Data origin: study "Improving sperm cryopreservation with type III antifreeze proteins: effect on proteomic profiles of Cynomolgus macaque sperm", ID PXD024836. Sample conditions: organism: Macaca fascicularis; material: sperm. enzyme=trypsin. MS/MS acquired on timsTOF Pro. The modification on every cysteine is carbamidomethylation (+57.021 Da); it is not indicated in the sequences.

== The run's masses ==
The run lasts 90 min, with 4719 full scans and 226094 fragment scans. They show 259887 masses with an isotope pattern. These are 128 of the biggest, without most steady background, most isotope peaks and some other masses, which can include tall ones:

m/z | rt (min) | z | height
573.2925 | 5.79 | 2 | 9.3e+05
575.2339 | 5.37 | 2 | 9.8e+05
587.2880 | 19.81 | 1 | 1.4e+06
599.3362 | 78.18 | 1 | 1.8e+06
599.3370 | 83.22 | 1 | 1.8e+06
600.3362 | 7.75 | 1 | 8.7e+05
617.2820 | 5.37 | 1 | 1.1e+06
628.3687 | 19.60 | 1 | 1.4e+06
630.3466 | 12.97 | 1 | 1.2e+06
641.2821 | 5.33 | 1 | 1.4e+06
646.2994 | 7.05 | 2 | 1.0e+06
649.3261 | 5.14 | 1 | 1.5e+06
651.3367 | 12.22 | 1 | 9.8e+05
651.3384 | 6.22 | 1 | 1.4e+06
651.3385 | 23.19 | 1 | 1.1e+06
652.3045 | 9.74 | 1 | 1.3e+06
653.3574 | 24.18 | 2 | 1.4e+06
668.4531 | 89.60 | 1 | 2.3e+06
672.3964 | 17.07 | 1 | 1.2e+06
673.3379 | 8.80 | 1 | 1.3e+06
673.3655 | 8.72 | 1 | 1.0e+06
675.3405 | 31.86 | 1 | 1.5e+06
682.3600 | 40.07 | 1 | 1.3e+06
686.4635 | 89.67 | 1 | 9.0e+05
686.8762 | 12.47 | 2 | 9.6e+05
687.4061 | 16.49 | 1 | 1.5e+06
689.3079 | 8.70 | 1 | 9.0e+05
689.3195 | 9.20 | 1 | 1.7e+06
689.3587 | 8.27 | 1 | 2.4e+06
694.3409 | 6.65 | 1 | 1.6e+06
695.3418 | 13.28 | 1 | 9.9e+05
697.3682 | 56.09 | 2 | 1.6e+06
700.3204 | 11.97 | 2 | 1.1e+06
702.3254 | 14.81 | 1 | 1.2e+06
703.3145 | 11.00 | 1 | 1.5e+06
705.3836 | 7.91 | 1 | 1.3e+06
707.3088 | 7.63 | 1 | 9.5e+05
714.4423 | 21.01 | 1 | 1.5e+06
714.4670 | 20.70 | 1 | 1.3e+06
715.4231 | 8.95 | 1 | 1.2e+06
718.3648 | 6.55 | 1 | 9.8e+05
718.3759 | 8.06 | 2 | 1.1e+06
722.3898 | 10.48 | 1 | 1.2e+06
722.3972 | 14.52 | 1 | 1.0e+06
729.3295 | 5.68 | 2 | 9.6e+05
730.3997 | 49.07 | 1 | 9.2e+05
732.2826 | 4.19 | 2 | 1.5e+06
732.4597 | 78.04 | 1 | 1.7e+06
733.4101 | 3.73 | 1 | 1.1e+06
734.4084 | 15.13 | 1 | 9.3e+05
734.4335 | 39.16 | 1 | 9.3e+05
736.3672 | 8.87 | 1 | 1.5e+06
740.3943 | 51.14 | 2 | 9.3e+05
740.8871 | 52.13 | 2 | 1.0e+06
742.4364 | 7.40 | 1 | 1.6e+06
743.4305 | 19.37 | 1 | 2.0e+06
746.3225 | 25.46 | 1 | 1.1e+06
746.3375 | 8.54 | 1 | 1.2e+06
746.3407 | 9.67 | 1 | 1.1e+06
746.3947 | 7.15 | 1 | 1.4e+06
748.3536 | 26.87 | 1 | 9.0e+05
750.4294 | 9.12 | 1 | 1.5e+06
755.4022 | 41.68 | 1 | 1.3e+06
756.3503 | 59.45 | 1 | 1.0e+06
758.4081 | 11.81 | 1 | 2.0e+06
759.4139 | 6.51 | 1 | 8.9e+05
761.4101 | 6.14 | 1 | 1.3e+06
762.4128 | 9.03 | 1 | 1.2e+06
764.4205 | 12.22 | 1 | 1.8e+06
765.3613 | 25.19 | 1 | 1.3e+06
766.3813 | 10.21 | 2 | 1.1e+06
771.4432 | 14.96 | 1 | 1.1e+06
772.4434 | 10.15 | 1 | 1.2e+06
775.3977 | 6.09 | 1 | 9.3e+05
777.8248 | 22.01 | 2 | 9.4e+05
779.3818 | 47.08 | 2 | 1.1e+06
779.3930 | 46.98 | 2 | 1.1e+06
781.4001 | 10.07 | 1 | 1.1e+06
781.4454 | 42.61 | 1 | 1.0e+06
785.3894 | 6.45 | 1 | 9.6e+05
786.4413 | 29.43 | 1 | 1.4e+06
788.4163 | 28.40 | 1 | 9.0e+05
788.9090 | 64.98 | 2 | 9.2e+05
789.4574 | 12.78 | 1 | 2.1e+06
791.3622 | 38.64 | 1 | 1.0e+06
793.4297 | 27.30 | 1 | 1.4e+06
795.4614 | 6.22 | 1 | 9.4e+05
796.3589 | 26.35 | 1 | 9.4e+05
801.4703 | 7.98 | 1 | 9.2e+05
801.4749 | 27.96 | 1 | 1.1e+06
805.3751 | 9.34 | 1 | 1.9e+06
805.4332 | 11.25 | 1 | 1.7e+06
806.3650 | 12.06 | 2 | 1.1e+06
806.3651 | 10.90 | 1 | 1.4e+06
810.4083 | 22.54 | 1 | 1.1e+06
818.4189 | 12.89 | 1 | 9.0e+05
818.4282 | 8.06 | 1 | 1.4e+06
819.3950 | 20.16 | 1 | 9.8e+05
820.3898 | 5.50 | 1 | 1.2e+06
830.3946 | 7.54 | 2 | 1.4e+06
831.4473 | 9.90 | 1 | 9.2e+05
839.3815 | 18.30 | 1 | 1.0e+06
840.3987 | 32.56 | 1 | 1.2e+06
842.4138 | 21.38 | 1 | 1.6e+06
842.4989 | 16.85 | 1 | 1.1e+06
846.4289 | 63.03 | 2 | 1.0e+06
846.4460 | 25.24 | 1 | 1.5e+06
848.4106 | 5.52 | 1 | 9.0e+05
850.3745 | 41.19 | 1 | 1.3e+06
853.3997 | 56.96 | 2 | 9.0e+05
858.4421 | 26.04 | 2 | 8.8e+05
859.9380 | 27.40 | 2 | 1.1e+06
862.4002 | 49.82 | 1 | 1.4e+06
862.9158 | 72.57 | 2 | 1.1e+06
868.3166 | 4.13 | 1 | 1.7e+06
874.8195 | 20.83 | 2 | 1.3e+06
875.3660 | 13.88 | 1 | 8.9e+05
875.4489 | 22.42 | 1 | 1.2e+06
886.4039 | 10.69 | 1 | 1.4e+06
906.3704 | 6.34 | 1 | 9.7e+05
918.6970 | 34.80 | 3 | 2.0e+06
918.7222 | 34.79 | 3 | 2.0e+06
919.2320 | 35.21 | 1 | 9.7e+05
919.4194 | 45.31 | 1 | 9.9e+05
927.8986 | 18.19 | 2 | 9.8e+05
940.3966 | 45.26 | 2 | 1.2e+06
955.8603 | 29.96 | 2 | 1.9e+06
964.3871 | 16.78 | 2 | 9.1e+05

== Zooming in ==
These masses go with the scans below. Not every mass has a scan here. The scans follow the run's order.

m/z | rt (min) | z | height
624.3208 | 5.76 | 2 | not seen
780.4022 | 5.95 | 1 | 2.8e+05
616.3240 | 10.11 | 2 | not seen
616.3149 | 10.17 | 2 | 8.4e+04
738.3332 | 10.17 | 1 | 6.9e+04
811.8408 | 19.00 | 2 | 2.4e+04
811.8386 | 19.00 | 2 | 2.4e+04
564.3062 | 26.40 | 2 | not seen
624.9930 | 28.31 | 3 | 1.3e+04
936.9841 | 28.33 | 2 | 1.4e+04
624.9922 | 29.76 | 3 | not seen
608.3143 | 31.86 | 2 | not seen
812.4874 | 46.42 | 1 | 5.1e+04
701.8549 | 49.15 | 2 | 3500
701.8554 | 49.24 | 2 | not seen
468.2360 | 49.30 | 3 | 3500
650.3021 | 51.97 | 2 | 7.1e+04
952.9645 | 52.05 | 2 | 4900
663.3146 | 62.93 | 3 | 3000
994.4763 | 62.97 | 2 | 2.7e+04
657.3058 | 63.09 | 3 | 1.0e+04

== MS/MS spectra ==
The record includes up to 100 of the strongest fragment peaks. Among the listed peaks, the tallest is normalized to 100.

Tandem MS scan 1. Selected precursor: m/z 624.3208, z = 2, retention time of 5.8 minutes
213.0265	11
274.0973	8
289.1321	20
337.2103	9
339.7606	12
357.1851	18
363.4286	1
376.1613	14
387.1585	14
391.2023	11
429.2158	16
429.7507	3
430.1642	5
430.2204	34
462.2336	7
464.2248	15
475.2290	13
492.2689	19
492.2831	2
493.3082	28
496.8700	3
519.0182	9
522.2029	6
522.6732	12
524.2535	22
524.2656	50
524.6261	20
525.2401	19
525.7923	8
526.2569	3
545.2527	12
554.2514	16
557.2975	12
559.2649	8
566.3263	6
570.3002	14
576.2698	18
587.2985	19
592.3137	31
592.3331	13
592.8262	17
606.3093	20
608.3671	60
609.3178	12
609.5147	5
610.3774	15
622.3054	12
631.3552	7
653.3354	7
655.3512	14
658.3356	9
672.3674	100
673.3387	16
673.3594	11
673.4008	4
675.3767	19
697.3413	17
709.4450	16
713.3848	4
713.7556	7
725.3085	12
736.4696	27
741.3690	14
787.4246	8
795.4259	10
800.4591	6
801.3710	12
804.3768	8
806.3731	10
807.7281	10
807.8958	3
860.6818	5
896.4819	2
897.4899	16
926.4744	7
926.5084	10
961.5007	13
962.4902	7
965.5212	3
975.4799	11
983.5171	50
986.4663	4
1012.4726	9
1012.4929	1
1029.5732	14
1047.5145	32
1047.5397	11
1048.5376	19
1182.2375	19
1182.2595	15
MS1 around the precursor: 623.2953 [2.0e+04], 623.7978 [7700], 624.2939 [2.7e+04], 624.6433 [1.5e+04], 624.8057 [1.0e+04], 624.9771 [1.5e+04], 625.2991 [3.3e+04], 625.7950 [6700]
Best match: TVSCKPLAM[+15.9949]PK, probability 98%
Fragment matches: y3 at 391.20, b4-H2O at 430.16, y4 at 462.23, y9-CH4SO²⁺ at 492.27, y9²⁺ at 524.27, b5-NH3 at 559.26, b5 at 576.27, y6-CH4SO at 608.37, y6-NH3 at 655.35, y6 at 672.37, b6 at 673.34, y7-CH4SO at 736.47, y7 at 800.46, b9-H2O at 986.47, y9 at 1047.54

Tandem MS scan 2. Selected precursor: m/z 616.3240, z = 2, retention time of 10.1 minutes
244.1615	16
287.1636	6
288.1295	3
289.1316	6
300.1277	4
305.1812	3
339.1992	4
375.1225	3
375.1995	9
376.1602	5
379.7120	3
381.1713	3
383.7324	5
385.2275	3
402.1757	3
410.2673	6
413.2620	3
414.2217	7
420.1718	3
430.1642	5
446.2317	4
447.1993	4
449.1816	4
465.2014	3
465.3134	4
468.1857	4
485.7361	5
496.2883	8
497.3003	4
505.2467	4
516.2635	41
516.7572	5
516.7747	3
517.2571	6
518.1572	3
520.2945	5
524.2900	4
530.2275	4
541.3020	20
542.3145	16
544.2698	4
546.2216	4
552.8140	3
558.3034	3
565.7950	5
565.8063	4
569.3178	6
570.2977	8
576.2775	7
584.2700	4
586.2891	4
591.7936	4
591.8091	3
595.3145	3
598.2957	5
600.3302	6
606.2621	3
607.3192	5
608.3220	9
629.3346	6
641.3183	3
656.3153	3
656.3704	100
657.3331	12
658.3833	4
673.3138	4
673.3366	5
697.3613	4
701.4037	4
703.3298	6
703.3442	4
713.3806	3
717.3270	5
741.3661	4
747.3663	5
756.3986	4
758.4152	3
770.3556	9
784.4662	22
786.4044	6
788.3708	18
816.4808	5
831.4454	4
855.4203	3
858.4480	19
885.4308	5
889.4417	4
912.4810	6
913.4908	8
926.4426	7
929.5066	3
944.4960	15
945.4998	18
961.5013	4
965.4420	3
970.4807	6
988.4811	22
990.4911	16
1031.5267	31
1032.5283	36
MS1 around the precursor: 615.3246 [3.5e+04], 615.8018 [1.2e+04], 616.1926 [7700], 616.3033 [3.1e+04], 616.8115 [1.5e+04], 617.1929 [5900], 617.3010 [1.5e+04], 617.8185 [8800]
Against scan 1, the neutral mass is about 15.99 Da lighter. Shared peaks include that scan's b5 and b6. Shifted by that mass: scan 1's y3 to 375.20, y4 to 446.23, y6 to 656.37, y7 to 784.47, y9 to 1031.53.
Best match: TVSCKPLAMPK, probability 99%
Fragment matches: y2 at 244.16, y3 at 375.20, internal SCK at 376.16, b4-H2O at 430.16, y4 at 446.23, b9-H2O²⁺ at 485.74, y9²⁺ at 516.26, y10²⁺ at 565.81, b5 at 576.28, prec-H2O²⁺ at 607.32, b6-NH3 at 656.32, y6 at 656.37, b6 at 673.34, a7 at 758.42, y7 at 784.47, b7 at 786.40, y8 at 944.50, b9-H2O at 970.48, b9 at 988.48, y9 at 1031.53, y9 iso1 at 1032.53

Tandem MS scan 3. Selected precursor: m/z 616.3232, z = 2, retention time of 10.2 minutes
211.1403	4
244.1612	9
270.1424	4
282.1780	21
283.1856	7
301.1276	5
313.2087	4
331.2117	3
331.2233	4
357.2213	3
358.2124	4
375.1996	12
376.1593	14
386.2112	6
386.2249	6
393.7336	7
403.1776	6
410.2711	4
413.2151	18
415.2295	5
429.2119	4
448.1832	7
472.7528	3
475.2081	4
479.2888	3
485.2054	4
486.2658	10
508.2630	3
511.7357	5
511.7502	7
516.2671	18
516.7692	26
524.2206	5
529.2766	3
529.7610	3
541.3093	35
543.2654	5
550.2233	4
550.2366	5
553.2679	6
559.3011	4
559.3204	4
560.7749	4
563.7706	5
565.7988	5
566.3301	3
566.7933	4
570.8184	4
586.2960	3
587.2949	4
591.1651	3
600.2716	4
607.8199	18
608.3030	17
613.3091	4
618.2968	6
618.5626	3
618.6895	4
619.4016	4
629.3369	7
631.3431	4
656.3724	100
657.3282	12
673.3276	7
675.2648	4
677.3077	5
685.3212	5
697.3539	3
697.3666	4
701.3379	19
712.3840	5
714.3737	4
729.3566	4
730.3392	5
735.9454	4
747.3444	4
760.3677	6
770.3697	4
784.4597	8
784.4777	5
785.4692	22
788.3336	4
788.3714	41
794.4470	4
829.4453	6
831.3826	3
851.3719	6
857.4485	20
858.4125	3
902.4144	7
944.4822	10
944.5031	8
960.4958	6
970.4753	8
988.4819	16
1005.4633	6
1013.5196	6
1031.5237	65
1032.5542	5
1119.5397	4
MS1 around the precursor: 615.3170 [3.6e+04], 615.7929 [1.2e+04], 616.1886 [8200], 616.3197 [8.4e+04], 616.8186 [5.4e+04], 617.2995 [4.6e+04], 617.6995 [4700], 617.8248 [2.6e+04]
The same precursor as scan 2 and at about the same time. The peaks in common include that scan's y2, y3, y6, y7, y8, y9, y9²⁺ and y10²⁺.
Best match: TVSCKPLAMPK, probability 99%
Fragment matches: y2 at 244.16, b3-H2O at 270.14, internal PLA at 282.18, y3 at 375.20, internal SCK at 376.16, internal KPLA at 410.27, internal PLAM at 413.22, y4-NH3 at 429.21, b4 at 448.18, y8²⁺ at 472.75, y9²⁺ at 516.27, b10²⁺ at 543.27, y5 at 559.32, y10²⁺ at 565.80, prec-NH3²⁺ at 607.82, y6 at 656.37, b6 at 673.33, y7 at 784.48, a8 at 829.45, b8 at 857.45, y8 at 944.50, a9 at 960.50, b9-H2O at 970.48, b9 at 988.48, y9-H2O at 1013.52, y9 at 1031.52

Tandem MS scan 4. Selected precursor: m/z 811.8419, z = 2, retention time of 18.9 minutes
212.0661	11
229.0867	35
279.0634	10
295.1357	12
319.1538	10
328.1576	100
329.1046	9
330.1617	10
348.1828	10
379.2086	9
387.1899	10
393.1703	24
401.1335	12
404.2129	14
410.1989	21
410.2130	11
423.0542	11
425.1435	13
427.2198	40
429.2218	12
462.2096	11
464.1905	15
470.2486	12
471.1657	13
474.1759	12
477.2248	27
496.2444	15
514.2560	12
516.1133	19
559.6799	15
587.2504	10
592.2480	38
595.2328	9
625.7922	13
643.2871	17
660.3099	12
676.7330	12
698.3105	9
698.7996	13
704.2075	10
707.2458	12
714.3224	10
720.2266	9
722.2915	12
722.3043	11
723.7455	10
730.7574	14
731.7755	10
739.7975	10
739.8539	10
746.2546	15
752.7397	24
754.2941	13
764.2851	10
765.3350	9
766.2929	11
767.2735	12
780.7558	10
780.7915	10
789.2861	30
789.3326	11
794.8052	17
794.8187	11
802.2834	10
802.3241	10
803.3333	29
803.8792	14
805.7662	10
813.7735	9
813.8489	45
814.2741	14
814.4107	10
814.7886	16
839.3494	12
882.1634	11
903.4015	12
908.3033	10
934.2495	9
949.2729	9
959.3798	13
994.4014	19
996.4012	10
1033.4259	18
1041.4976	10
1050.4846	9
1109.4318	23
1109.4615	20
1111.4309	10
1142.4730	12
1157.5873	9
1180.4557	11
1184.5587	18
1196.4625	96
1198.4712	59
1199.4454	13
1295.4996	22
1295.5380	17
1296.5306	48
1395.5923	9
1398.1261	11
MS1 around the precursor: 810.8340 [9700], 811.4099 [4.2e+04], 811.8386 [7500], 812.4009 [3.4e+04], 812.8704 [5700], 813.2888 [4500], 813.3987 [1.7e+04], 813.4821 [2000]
Best match: NNVVSDCLEDESNK, probability 99%
Fragment matches: b2-NH3 at 212.07, b2 at 229.09, b3 at 328.16, y3 at 348.18, b4-NH3 at 410.20, b4 at 427.22, y4 at 477.22, b5-H2O at 496.24, b5 at 514.26, y5 at 592.25, prec-NH3²⁺ at 803.33, y8 at 994.40, y9 at 1109.43, y10 at 1196.46, y11 at 1295.54

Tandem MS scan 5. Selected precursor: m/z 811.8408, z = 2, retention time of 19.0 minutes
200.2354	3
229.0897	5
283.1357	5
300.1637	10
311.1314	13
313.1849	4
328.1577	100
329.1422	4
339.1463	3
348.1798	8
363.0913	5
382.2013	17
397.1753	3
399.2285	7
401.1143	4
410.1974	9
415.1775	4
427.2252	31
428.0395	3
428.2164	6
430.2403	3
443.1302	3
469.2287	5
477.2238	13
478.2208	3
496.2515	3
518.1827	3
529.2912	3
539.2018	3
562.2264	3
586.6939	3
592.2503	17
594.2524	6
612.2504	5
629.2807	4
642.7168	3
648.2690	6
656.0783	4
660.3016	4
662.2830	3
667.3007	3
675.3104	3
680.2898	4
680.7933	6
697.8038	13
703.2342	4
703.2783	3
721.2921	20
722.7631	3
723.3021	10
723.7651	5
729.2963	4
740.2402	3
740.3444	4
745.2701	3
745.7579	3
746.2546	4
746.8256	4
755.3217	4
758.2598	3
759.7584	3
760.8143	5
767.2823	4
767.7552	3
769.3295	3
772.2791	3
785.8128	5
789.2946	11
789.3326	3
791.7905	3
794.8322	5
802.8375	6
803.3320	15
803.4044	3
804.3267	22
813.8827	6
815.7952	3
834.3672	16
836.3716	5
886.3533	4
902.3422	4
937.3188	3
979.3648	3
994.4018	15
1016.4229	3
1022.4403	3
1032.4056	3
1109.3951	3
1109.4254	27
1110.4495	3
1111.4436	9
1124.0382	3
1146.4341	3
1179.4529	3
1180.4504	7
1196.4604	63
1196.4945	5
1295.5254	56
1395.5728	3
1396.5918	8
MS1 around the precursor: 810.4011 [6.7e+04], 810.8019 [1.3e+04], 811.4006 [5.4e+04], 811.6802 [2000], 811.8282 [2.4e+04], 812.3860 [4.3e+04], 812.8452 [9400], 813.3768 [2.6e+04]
The same precursor as scan 4 and at about the same time. Recurring here: that scan's b4, y3, y4, y5, y8, y9, y10 and y11.
Best match: NNVVSDCLEDESNK, probability 99%
Fragment matches: b2 at 229.09, a3 at 300.16, b3-NH3 at 311.13, internal NVV at 313.18, b3 at 328.16, y3 at 348.18, internal SDC at 363.09, a4 at 399.23, b4-NH3 at 410.20, b4 at 427.23, y4 at 477.22, internal DCLE at 518.18, y5 at 592.25, b6-NH3 at 612.25, b6 at 629.28, y11²⁺ at 648.27, y12²⁺ at 697.80, y6-H2O at 703.28, y6 at 721.29, b7-NH3 at 772.28, prec-H2O²⁺ at 802.84, prec-NH3²⁺ at 803.33, y7 at 834.37, y8 at 994.40, y9 at 1109.43, y10 at 1196.46, y11 at 1295.53

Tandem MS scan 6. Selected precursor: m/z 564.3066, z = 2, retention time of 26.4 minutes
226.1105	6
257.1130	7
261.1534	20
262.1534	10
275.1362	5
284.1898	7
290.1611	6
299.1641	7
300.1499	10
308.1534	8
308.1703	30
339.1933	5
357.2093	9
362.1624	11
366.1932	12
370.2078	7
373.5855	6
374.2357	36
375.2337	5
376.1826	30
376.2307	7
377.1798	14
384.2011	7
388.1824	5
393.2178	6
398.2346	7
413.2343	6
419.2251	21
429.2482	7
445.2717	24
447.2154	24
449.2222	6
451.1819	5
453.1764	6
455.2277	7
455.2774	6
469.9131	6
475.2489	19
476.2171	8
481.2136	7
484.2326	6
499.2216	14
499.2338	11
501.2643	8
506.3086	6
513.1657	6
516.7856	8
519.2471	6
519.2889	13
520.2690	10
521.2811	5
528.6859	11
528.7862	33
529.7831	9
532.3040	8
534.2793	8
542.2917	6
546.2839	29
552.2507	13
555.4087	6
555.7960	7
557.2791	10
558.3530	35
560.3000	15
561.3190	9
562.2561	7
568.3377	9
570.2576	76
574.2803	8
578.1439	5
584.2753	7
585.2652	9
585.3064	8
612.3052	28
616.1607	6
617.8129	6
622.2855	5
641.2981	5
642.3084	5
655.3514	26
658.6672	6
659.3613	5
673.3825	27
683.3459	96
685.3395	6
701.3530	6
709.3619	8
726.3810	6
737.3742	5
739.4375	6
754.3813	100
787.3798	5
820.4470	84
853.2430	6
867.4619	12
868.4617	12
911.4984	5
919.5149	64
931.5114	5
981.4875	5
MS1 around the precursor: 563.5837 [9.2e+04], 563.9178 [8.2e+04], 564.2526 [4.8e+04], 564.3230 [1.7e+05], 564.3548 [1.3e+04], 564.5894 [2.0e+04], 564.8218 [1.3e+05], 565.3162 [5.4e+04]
Best match: AHVFDLAINK, probability 99%
Fragment matches: y2 at 261.15, b3-H2O at 290.16, internal DLA at 300.15, b3 at 308.17, y3-NH3 at 357.21, y3 at 374.24, internal FDL at 376.18, internal HVF at 384.20, internal DLAI at 413.23, y4 at 445.27, internal FDLA at 447.22, internal VFDL at 475.25, internal HVFD at 499.22, y9²⁺ at 528.79, b5-H2O at 552.25, prec-NH3²⁺ at 555.80, y5 at 558.35, b5 at 570.26, a6 at 655.35, y6 at 673.38, b6 at 683.35, a7 at 726.38, b7 at 754.38, y7 at 820.45, b8 at 867.46, b8 iso1 at 868.46, y8 at 919.51

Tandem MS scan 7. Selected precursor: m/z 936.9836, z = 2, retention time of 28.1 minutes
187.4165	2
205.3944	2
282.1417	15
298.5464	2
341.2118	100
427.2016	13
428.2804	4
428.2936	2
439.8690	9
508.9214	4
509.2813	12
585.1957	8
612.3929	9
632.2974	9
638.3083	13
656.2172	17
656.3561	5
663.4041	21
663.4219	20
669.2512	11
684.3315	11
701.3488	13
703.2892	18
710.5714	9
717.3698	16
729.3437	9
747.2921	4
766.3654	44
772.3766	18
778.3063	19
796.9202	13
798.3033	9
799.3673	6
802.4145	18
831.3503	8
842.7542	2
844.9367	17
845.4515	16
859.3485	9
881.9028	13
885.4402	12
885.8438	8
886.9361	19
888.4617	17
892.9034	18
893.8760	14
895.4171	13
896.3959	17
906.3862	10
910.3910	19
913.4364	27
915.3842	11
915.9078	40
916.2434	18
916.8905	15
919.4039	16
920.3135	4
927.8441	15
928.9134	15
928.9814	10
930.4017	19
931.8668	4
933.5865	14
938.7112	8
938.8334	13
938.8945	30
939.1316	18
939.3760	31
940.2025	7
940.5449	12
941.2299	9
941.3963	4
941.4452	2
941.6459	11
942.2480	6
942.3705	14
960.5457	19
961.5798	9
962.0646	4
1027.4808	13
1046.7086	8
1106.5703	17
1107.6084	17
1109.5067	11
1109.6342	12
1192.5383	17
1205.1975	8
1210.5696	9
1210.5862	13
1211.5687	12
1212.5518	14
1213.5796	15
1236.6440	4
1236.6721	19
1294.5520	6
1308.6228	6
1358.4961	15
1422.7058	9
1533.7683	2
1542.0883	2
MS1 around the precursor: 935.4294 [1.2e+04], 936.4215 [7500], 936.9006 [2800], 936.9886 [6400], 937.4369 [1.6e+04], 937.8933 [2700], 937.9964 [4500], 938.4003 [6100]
Best match: PSPVQQEFPAEPPKPPK, probability 99%
Fragment matches: b3 at 282.14, y3 at 341.21, b5 at 509.28, y6 at 663.42, b7 at 766.37, y15²⁺ at 844.94, a8 at 885.44, y16²⁺ at 888.46, b8-H2O at 895.42, b8-NH3 at 896.40, b8 at 913.44, y9 at 960.55, y10 at 1107.61, b11-H2O at 1192.54, b11 at 1210.57, b11 iso1 at 1211.57, y11 at 1236.67

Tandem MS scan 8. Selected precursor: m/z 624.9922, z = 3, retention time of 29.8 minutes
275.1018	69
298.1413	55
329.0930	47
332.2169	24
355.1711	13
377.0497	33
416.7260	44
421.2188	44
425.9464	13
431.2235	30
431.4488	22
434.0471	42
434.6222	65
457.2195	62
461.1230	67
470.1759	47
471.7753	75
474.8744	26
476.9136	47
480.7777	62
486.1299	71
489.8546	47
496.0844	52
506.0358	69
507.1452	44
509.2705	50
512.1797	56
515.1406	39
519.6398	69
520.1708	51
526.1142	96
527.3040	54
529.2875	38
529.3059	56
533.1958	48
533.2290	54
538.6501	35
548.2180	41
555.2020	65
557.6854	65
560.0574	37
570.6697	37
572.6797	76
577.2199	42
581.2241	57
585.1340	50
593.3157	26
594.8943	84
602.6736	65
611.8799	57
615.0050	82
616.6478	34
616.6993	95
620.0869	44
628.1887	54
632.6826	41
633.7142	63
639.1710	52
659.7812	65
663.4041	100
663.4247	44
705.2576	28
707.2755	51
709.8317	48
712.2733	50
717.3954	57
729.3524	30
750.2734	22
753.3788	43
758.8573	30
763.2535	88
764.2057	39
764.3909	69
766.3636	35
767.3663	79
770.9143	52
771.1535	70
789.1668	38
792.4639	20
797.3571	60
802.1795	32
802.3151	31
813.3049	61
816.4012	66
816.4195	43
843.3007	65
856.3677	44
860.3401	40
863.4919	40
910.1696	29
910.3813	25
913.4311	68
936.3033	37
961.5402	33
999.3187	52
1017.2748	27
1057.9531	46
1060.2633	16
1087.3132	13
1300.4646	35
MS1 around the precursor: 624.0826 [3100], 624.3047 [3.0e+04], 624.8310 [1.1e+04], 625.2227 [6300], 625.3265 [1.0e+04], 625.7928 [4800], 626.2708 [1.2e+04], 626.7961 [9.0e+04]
Best match: PSPVQQEFPAEPPKPPK, probability 45%
Fragment matches: y6²⁺ at 332.22, y9-H2O²⁺ at 471.78, y9²⁺ at 480.78, b5 at 509.27, y6 at 663.42, b7 at 766.36, y7 at 792.46, y8 at 863.49, b8 at 913.43

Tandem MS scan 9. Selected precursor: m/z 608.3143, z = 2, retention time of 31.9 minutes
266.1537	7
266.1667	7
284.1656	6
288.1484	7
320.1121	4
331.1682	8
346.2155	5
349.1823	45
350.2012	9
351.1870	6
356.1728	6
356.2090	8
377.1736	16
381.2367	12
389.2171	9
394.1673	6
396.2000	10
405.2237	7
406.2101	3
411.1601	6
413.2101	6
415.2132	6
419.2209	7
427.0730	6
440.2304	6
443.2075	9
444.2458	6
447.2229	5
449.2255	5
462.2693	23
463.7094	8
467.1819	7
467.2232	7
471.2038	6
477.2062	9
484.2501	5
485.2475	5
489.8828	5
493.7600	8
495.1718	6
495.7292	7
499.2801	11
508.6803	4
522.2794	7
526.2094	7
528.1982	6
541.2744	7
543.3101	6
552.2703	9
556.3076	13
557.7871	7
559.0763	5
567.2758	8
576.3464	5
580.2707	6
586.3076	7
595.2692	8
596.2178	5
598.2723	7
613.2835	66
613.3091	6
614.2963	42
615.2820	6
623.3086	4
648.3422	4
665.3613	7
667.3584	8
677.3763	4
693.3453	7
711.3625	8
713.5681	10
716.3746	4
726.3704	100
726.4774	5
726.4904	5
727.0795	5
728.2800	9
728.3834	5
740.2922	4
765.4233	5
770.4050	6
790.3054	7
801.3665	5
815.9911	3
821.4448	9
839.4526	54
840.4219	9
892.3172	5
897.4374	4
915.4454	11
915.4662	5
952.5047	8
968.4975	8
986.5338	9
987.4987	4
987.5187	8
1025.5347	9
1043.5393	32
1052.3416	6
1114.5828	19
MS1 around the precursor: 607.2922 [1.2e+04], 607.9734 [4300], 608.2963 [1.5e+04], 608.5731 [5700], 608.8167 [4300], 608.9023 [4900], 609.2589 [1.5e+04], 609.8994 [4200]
Best match: TAGFIIEAEHK, probability 99%
Fragment matches: y2 at 284.17, a4 at 349.18, b4 at 377.17, internal AGFI at 389.22, y3 at 413.21, internal IEAE at 443.21, internal EAEH at 467.18, y4-NH3 at 467.22, y4 at 484.25, y8-NH3²⁺ at 485.25, y8²⁺ at 493.76, y9²⁺ at 522.28, y10²⁺ at 557.79, y5-H2O at 595.27, y5 at 613.28, y6 at 726.37, y7-H2O at 821.44, y7 at 839.45, y8-H2O at 968.50, y8 at 986.53, y9-H2O at 1025.53, y9 at 1043.54, y10 at 1114.58

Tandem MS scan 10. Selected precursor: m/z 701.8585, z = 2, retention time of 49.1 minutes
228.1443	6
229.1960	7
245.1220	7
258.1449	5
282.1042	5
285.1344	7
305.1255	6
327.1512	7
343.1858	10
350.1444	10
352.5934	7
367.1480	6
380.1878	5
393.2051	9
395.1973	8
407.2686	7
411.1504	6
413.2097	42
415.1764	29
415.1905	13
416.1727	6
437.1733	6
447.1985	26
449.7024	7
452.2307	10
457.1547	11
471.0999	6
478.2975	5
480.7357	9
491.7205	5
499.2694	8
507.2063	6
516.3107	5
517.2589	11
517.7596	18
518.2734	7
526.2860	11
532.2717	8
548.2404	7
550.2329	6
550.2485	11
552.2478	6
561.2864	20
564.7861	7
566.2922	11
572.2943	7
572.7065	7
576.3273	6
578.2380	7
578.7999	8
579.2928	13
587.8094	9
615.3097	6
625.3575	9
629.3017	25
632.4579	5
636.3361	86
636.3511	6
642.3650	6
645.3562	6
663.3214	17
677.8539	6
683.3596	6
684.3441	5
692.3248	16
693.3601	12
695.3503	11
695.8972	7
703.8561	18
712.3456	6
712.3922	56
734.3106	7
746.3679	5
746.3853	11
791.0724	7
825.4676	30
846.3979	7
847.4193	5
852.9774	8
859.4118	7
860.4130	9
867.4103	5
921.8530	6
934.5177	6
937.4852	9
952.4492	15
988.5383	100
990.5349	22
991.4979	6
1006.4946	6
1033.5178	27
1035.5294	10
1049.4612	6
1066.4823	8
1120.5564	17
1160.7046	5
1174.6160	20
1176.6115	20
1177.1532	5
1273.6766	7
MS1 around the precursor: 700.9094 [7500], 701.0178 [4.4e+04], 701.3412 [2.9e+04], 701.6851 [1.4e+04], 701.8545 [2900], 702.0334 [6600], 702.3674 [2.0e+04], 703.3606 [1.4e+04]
Best match: MPWYLSVIHEK, probability 99%
Fragment matches: y2-H2O at 258.14, internal IHE at 380.19, y3-H2O at 395.20, y3 at 413.21, b3 at 415.18, internal PWY at 447.20, b4 at 578.24, y9-H2O²⁺ at 578.80, y9-NH3²⁺ at 579.29, y9²⁺ at 587.81, y5 at 625.36, y10²⁺ at 636.34, y6 at 712.39, y7 at 825.47, b7-H2O at 859.41, y8 at 988.54, y9 at 1174.62

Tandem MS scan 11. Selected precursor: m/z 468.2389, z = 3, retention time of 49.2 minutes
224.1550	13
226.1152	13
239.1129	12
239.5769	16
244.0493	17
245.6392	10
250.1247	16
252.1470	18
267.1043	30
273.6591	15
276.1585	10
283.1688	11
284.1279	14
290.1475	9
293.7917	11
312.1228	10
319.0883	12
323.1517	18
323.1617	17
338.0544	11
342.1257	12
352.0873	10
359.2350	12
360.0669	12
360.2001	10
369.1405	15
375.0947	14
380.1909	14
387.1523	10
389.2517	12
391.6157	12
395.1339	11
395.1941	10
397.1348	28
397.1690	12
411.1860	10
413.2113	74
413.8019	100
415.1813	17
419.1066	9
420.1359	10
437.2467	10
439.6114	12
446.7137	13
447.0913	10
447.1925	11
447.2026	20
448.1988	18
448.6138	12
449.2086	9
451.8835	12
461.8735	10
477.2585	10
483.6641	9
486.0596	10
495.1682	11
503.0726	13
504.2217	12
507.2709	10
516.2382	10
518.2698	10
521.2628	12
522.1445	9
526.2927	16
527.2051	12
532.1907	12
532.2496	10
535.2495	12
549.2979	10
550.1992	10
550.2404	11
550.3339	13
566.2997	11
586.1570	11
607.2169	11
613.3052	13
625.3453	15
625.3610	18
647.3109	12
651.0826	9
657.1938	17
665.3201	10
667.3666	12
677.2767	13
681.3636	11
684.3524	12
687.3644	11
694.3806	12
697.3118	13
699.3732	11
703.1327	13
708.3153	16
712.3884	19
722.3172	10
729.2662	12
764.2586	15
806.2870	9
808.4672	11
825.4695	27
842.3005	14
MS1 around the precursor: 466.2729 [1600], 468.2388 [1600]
The same neutral mass as scan 10, in a different charge state and at about the same time. The peaks in common include that scan's b3, y3, y5, y6 and y7.
Best match: MPWYLSVIHEK, probability 99%
Fragment matches: y2 at 276.16, y3-H2O at 395.19, b3-H2O at 397.17, y3 at 413.21, b3 at 415.18, y4 at 526.29, y5 at 625.36, y6-H2O at 694.38, y6 at 712.39, y7-NH3 at 808.47, y7 at 825.47

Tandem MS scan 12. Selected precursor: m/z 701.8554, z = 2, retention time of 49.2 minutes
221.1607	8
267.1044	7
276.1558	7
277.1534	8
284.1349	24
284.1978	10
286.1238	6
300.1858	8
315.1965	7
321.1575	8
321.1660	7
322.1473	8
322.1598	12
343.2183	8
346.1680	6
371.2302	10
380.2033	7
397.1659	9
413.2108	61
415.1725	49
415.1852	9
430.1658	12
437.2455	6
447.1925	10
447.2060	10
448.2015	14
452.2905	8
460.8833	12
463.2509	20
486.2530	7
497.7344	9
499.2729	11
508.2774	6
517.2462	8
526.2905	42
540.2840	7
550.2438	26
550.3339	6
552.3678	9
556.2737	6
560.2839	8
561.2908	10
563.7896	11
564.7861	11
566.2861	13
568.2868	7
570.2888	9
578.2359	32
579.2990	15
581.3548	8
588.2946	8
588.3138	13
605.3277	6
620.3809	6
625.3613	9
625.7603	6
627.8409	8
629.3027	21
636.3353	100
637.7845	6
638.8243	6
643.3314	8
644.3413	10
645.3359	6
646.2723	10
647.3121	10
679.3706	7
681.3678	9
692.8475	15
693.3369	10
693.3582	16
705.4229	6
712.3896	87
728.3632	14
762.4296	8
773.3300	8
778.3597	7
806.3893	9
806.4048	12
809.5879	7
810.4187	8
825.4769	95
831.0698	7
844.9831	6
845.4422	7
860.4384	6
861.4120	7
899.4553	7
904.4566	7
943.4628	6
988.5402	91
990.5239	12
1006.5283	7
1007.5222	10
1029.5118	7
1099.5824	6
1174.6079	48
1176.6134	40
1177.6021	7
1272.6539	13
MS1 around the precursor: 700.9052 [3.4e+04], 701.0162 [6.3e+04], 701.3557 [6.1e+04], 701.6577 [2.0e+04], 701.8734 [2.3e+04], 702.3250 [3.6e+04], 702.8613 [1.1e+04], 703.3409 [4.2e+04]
The same neutral mass as scan 11, at another charge and at about the same time. Recurring here: scan 11's b3, y2, y3, y4, y5, y6 and y7.
Best match: MPWYLSVIHEK, probability 99%
Fragment matches: internal HE at 267.10, y2 at 276.16, internal YL at 277.15, internal PW at 284.13, b3-H2O at 397.17, y3 at 413.21, b3 at 415.19, internal SVIH at 437.25, internal YLSV at 463.25, y8-NH3²⁺ at 486.25, y4-H2O at 508.28, y4 at 526.29, a4 at 550.24, internal PWYL at 560.28, b4 at 578.24, y9-NH3²⁺ at 579.30, y5 at 625.36, y10-NH3²⁺ at 627.84, y10²⁺ at 636.34, internal PWYLS at 647.31, prec-H2O²⁺ at 692.85, prec-NH3²⁺ at 693.36, y6 at 712.39, b6 at 778.36, y7 at 825.48, y8 at 988.54, b8 at 990.52, y9 at 1174.61

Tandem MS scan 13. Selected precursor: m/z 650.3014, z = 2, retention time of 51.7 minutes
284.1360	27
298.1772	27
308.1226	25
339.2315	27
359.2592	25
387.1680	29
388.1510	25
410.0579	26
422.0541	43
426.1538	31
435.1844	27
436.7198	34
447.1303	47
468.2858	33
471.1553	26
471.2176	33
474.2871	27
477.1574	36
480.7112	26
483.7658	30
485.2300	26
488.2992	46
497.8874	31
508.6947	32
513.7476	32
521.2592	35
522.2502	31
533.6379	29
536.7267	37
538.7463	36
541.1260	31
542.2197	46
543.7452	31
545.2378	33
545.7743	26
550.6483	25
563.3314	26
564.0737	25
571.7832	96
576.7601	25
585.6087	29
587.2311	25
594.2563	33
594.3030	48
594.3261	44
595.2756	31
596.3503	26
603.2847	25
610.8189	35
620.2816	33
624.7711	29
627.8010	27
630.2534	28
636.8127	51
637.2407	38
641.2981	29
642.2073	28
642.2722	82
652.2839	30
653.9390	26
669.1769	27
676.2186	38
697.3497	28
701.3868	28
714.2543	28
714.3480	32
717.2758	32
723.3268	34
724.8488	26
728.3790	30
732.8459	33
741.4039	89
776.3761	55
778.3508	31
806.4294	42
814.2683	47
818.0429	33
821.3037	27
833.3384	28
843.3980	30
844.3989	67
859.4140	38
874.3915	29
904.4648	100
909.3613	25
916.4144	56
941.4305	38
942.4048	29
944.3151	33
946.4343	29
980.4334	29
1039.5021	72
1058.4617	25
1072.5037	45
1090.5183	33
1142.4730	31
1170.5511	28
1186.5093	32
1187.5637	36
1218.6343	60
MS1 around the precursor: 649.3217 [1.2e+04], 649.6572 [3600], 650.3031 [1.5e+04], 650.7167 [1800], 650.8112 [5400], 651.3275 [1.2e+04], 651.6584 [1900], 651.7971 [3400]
Best match: no confident match

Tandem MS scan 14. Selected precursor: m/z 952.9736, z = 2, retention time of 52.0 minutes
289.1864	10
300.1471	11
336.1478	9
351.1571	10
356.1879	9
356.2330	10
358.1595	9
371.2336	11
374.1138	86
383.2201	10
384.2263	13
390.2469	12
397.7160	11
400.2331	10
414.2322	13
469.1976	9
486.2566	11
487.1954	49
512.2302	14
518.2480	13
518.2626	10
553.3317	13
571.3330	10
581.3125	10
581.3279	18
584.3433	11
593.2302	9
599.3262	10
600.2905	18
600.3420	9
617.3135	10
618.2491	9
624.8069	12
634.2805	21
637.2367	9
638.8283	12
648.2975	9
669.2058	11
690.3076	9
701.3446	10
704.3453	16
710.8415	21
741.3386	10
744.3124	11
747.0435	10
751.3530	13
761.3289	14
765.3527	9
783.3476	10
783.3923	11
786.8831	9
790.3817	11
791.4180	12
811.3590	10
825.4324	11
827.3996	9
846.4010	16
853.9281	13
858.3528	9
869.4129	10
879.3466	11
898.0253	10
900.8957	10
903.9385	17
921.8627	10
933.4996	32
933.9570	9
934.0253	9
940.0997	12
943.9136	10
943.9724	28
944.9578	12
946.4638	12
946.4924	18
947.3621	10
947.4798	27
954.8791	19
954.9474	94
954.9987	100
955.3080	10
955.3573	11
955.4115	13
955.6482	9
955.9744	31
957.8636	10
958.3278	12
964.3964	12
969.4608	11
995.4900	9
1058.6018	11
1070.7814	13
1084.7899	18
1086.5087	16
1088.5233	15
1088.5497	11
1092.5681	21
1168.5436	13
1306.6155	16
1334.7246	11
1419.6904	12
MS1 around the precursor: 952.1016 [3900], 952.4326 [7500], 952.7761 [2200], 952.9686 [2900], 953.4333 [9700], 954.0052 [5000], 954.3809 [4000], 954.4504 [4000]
Best match: TPTVSISCLELSNNLEK, probability 90%
Fragment matches: b3 at 300.15, y3-H2O at 371.23, b5 at 486.26, b6-H2O at 581.33, y5-H2O at 599.33, y5-NH3 at 600.29, y5 at 617.31, y12-H2O²⁺ at 701.34, y6 at 704.35, b8 at 846.40, y15²⁺ at 853.93, prec-H2O²⁺ at 943.97, y8 at 946.49, b10 at 1088.52, y11 at 1306.62, y12 at 1419.69

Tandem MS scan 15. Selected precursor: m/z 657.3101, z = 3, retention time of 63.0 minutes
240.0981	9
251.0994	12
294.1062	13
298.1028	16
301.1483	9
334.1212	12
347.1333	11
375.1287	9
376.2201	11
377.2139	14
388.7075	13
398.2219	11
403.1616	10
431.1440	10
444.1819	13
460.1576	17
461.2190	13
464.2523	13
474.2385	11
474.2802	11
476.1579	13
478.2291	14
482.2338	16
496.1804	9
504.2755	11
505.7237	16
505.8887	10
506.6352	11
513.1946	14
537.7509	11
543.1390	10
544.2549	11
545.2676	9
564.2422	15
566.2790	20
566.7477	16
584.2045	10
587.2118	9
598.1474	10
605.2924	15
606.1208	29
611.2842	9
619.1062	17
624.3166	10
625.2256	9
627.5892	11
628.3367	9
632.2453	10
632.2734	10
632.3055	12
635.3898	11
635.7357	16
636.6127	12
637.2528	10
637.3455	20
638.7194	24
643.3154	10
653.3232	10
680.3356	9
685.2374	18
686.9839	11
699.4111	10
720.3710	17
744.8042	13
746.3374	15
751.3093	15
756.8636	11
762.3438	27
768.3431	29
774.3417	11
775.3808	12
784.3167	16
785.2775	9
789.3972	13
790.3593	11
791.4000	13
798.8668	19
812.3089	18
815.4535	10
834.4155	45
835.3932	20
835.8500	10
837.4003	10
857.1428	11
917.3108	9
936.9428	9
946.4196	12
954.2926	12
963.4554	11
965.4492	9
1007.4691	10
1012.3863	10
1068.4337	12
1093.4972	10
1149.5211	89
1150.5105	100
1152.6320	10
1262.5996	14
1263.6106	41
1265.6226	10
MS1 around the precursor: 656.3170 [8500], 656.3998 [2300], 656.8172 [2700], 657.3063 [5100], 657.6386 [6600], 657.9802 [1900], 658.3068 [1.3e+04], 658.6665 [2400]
Best match: VLYSNMLGEENT[-18.0106]YLWR, probability 90%
Fragment matches: b3 at 376.22, y3 at 474.28, y7²⁺ at 482.23, y8-H2O²⁺ at 537.75, y9-NH3²⁺ at 566.75, y4 at 637.35, y5 at 720.37, y6 at 834.42, y7-NH3 at 946.42, y7 at 963.46, b9 at 1007.47, y9 at 1149.52, y10 at 1262.60

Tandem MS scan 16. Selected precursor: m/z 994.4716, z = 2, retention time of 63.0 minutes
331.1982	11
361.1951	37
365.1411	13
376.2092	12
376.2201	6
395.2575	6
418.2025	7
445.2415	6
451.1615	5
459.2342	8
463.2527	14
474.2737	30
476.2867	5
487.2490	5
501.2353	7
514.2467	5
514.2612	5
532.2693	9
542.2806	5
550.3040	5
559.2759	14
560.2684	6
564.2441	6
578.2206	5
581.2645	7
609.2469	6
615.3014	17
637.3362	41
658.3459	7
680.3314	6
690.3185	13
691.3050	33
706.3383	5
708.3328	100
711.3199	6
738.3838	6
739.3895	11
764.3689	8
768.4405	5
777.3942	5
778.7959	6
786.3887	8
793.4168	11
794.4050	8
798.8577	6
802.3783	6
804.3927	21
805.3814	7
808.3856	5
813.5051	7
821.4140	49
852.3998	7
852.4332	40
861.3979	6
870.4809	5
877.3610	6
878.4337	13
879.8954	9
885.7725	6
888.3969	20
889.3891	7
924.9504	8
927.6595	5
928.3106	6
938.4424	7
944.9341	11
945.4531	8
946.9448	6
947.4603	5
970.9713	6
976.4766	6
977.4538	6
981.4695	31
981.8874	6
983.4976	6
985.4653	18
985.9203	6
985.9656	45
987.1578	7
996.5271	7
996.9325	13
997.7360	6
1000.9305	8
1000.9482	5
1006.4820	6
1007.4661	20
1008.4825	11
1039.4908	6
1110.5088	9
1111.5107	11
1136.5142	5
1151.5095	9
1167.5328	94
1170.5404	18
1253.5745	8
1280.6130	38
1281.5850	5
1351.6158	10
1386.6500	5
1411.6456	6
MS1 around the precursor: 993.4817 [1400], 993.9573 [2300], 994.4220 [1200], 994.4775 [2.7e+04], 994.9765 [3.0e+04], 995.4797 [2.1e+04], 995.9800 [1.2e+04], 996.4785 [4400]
Against scan 15, the neutral mass is about 18.02 Da heavier. The peaks in common include that scan's b3, b9, y3 and y4. Moved by the same mass: that scan's y5 to 738.38, y6 to 852.43, y7 to 981.47, y9 to 1167.53, y10 to 1280.61.
Best match: VLYSNMLGEENTYLWR, probability 99%
Fragment matches: y2 at 361.20, internal YSN at 365.14, b3 at 376.22, b4-H2O at 445.24, b4 at 463.25, y3 at 474.27, b5-H2O at 559.28, b5-NH3 at 560.27, y4 at 637.34, a6 at 680.33, b6-H2O at 690.32, b6-NH3 at 691.31, y11²⁺ at 706.34, b6 at 708.33, y5 at 738.38, a7 at 793.42, b7-NH3 at 804.39, b7 at 821.41, y6 at 852.43, b8-NH3 at 861.40, b8 at 878.43, y14-NH3²⁺ at 879.90, y14²⁺ at 888.40, y15²⁺ at 944.93, y7 at 981.47, prec-H2O²⁺ at 985.47, prec-NH3²⁺ at 985.97, b9 at 1007.47, y8 at 1110.51, y8 iso1 at 1111.51, b10 at 1136.51, y9 at 1167.53, y10 at 1280.61, b12 at 1351.62, y11 at 1411.65

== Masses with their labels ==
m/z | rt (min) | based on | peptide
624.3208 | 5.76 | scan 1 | TVSCKPLAM[+15.9949]PK
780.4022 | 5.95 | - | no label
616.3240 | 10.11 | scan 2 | TVSCKPLAMPK
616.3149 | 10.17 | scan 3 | TVSCKPLAMPK
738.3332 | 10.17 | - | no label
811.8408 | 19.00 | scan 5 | NNVVSDCLEDESNK
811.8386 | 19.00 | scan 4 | NNVVSDCLEDESNK
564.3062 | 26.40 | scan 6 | AHVFDLAINK
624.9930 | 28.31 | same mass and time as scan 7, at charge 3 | PSPVQQEFPAEPPKPPK
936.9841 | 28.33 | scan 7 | PSPVQQEFPAEPPKPPK
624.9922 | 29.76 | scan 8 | PSPVQQEFPAEPPKPPK (only a guess)
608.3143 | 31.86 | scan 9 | TAGFIIEAEHK
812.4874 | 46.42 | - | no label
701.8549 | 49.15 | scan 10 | MPWYLSVIHEK
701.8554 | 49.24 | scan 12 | MPWYLSVIHEK
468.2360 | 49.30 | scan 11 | MPWYLSVIHEK
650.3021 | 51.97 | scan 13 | no label
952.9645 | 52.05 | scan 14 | TPTVSISCLELSNNLEK
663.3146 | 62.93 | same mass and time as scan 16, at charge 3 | VLYSNMLGEENTYLWR
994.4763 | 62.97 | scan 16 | VLYSNMLGEENTYLWR
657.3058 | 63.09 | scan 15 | VLYSNMLGEENT[-18.0106]YLWR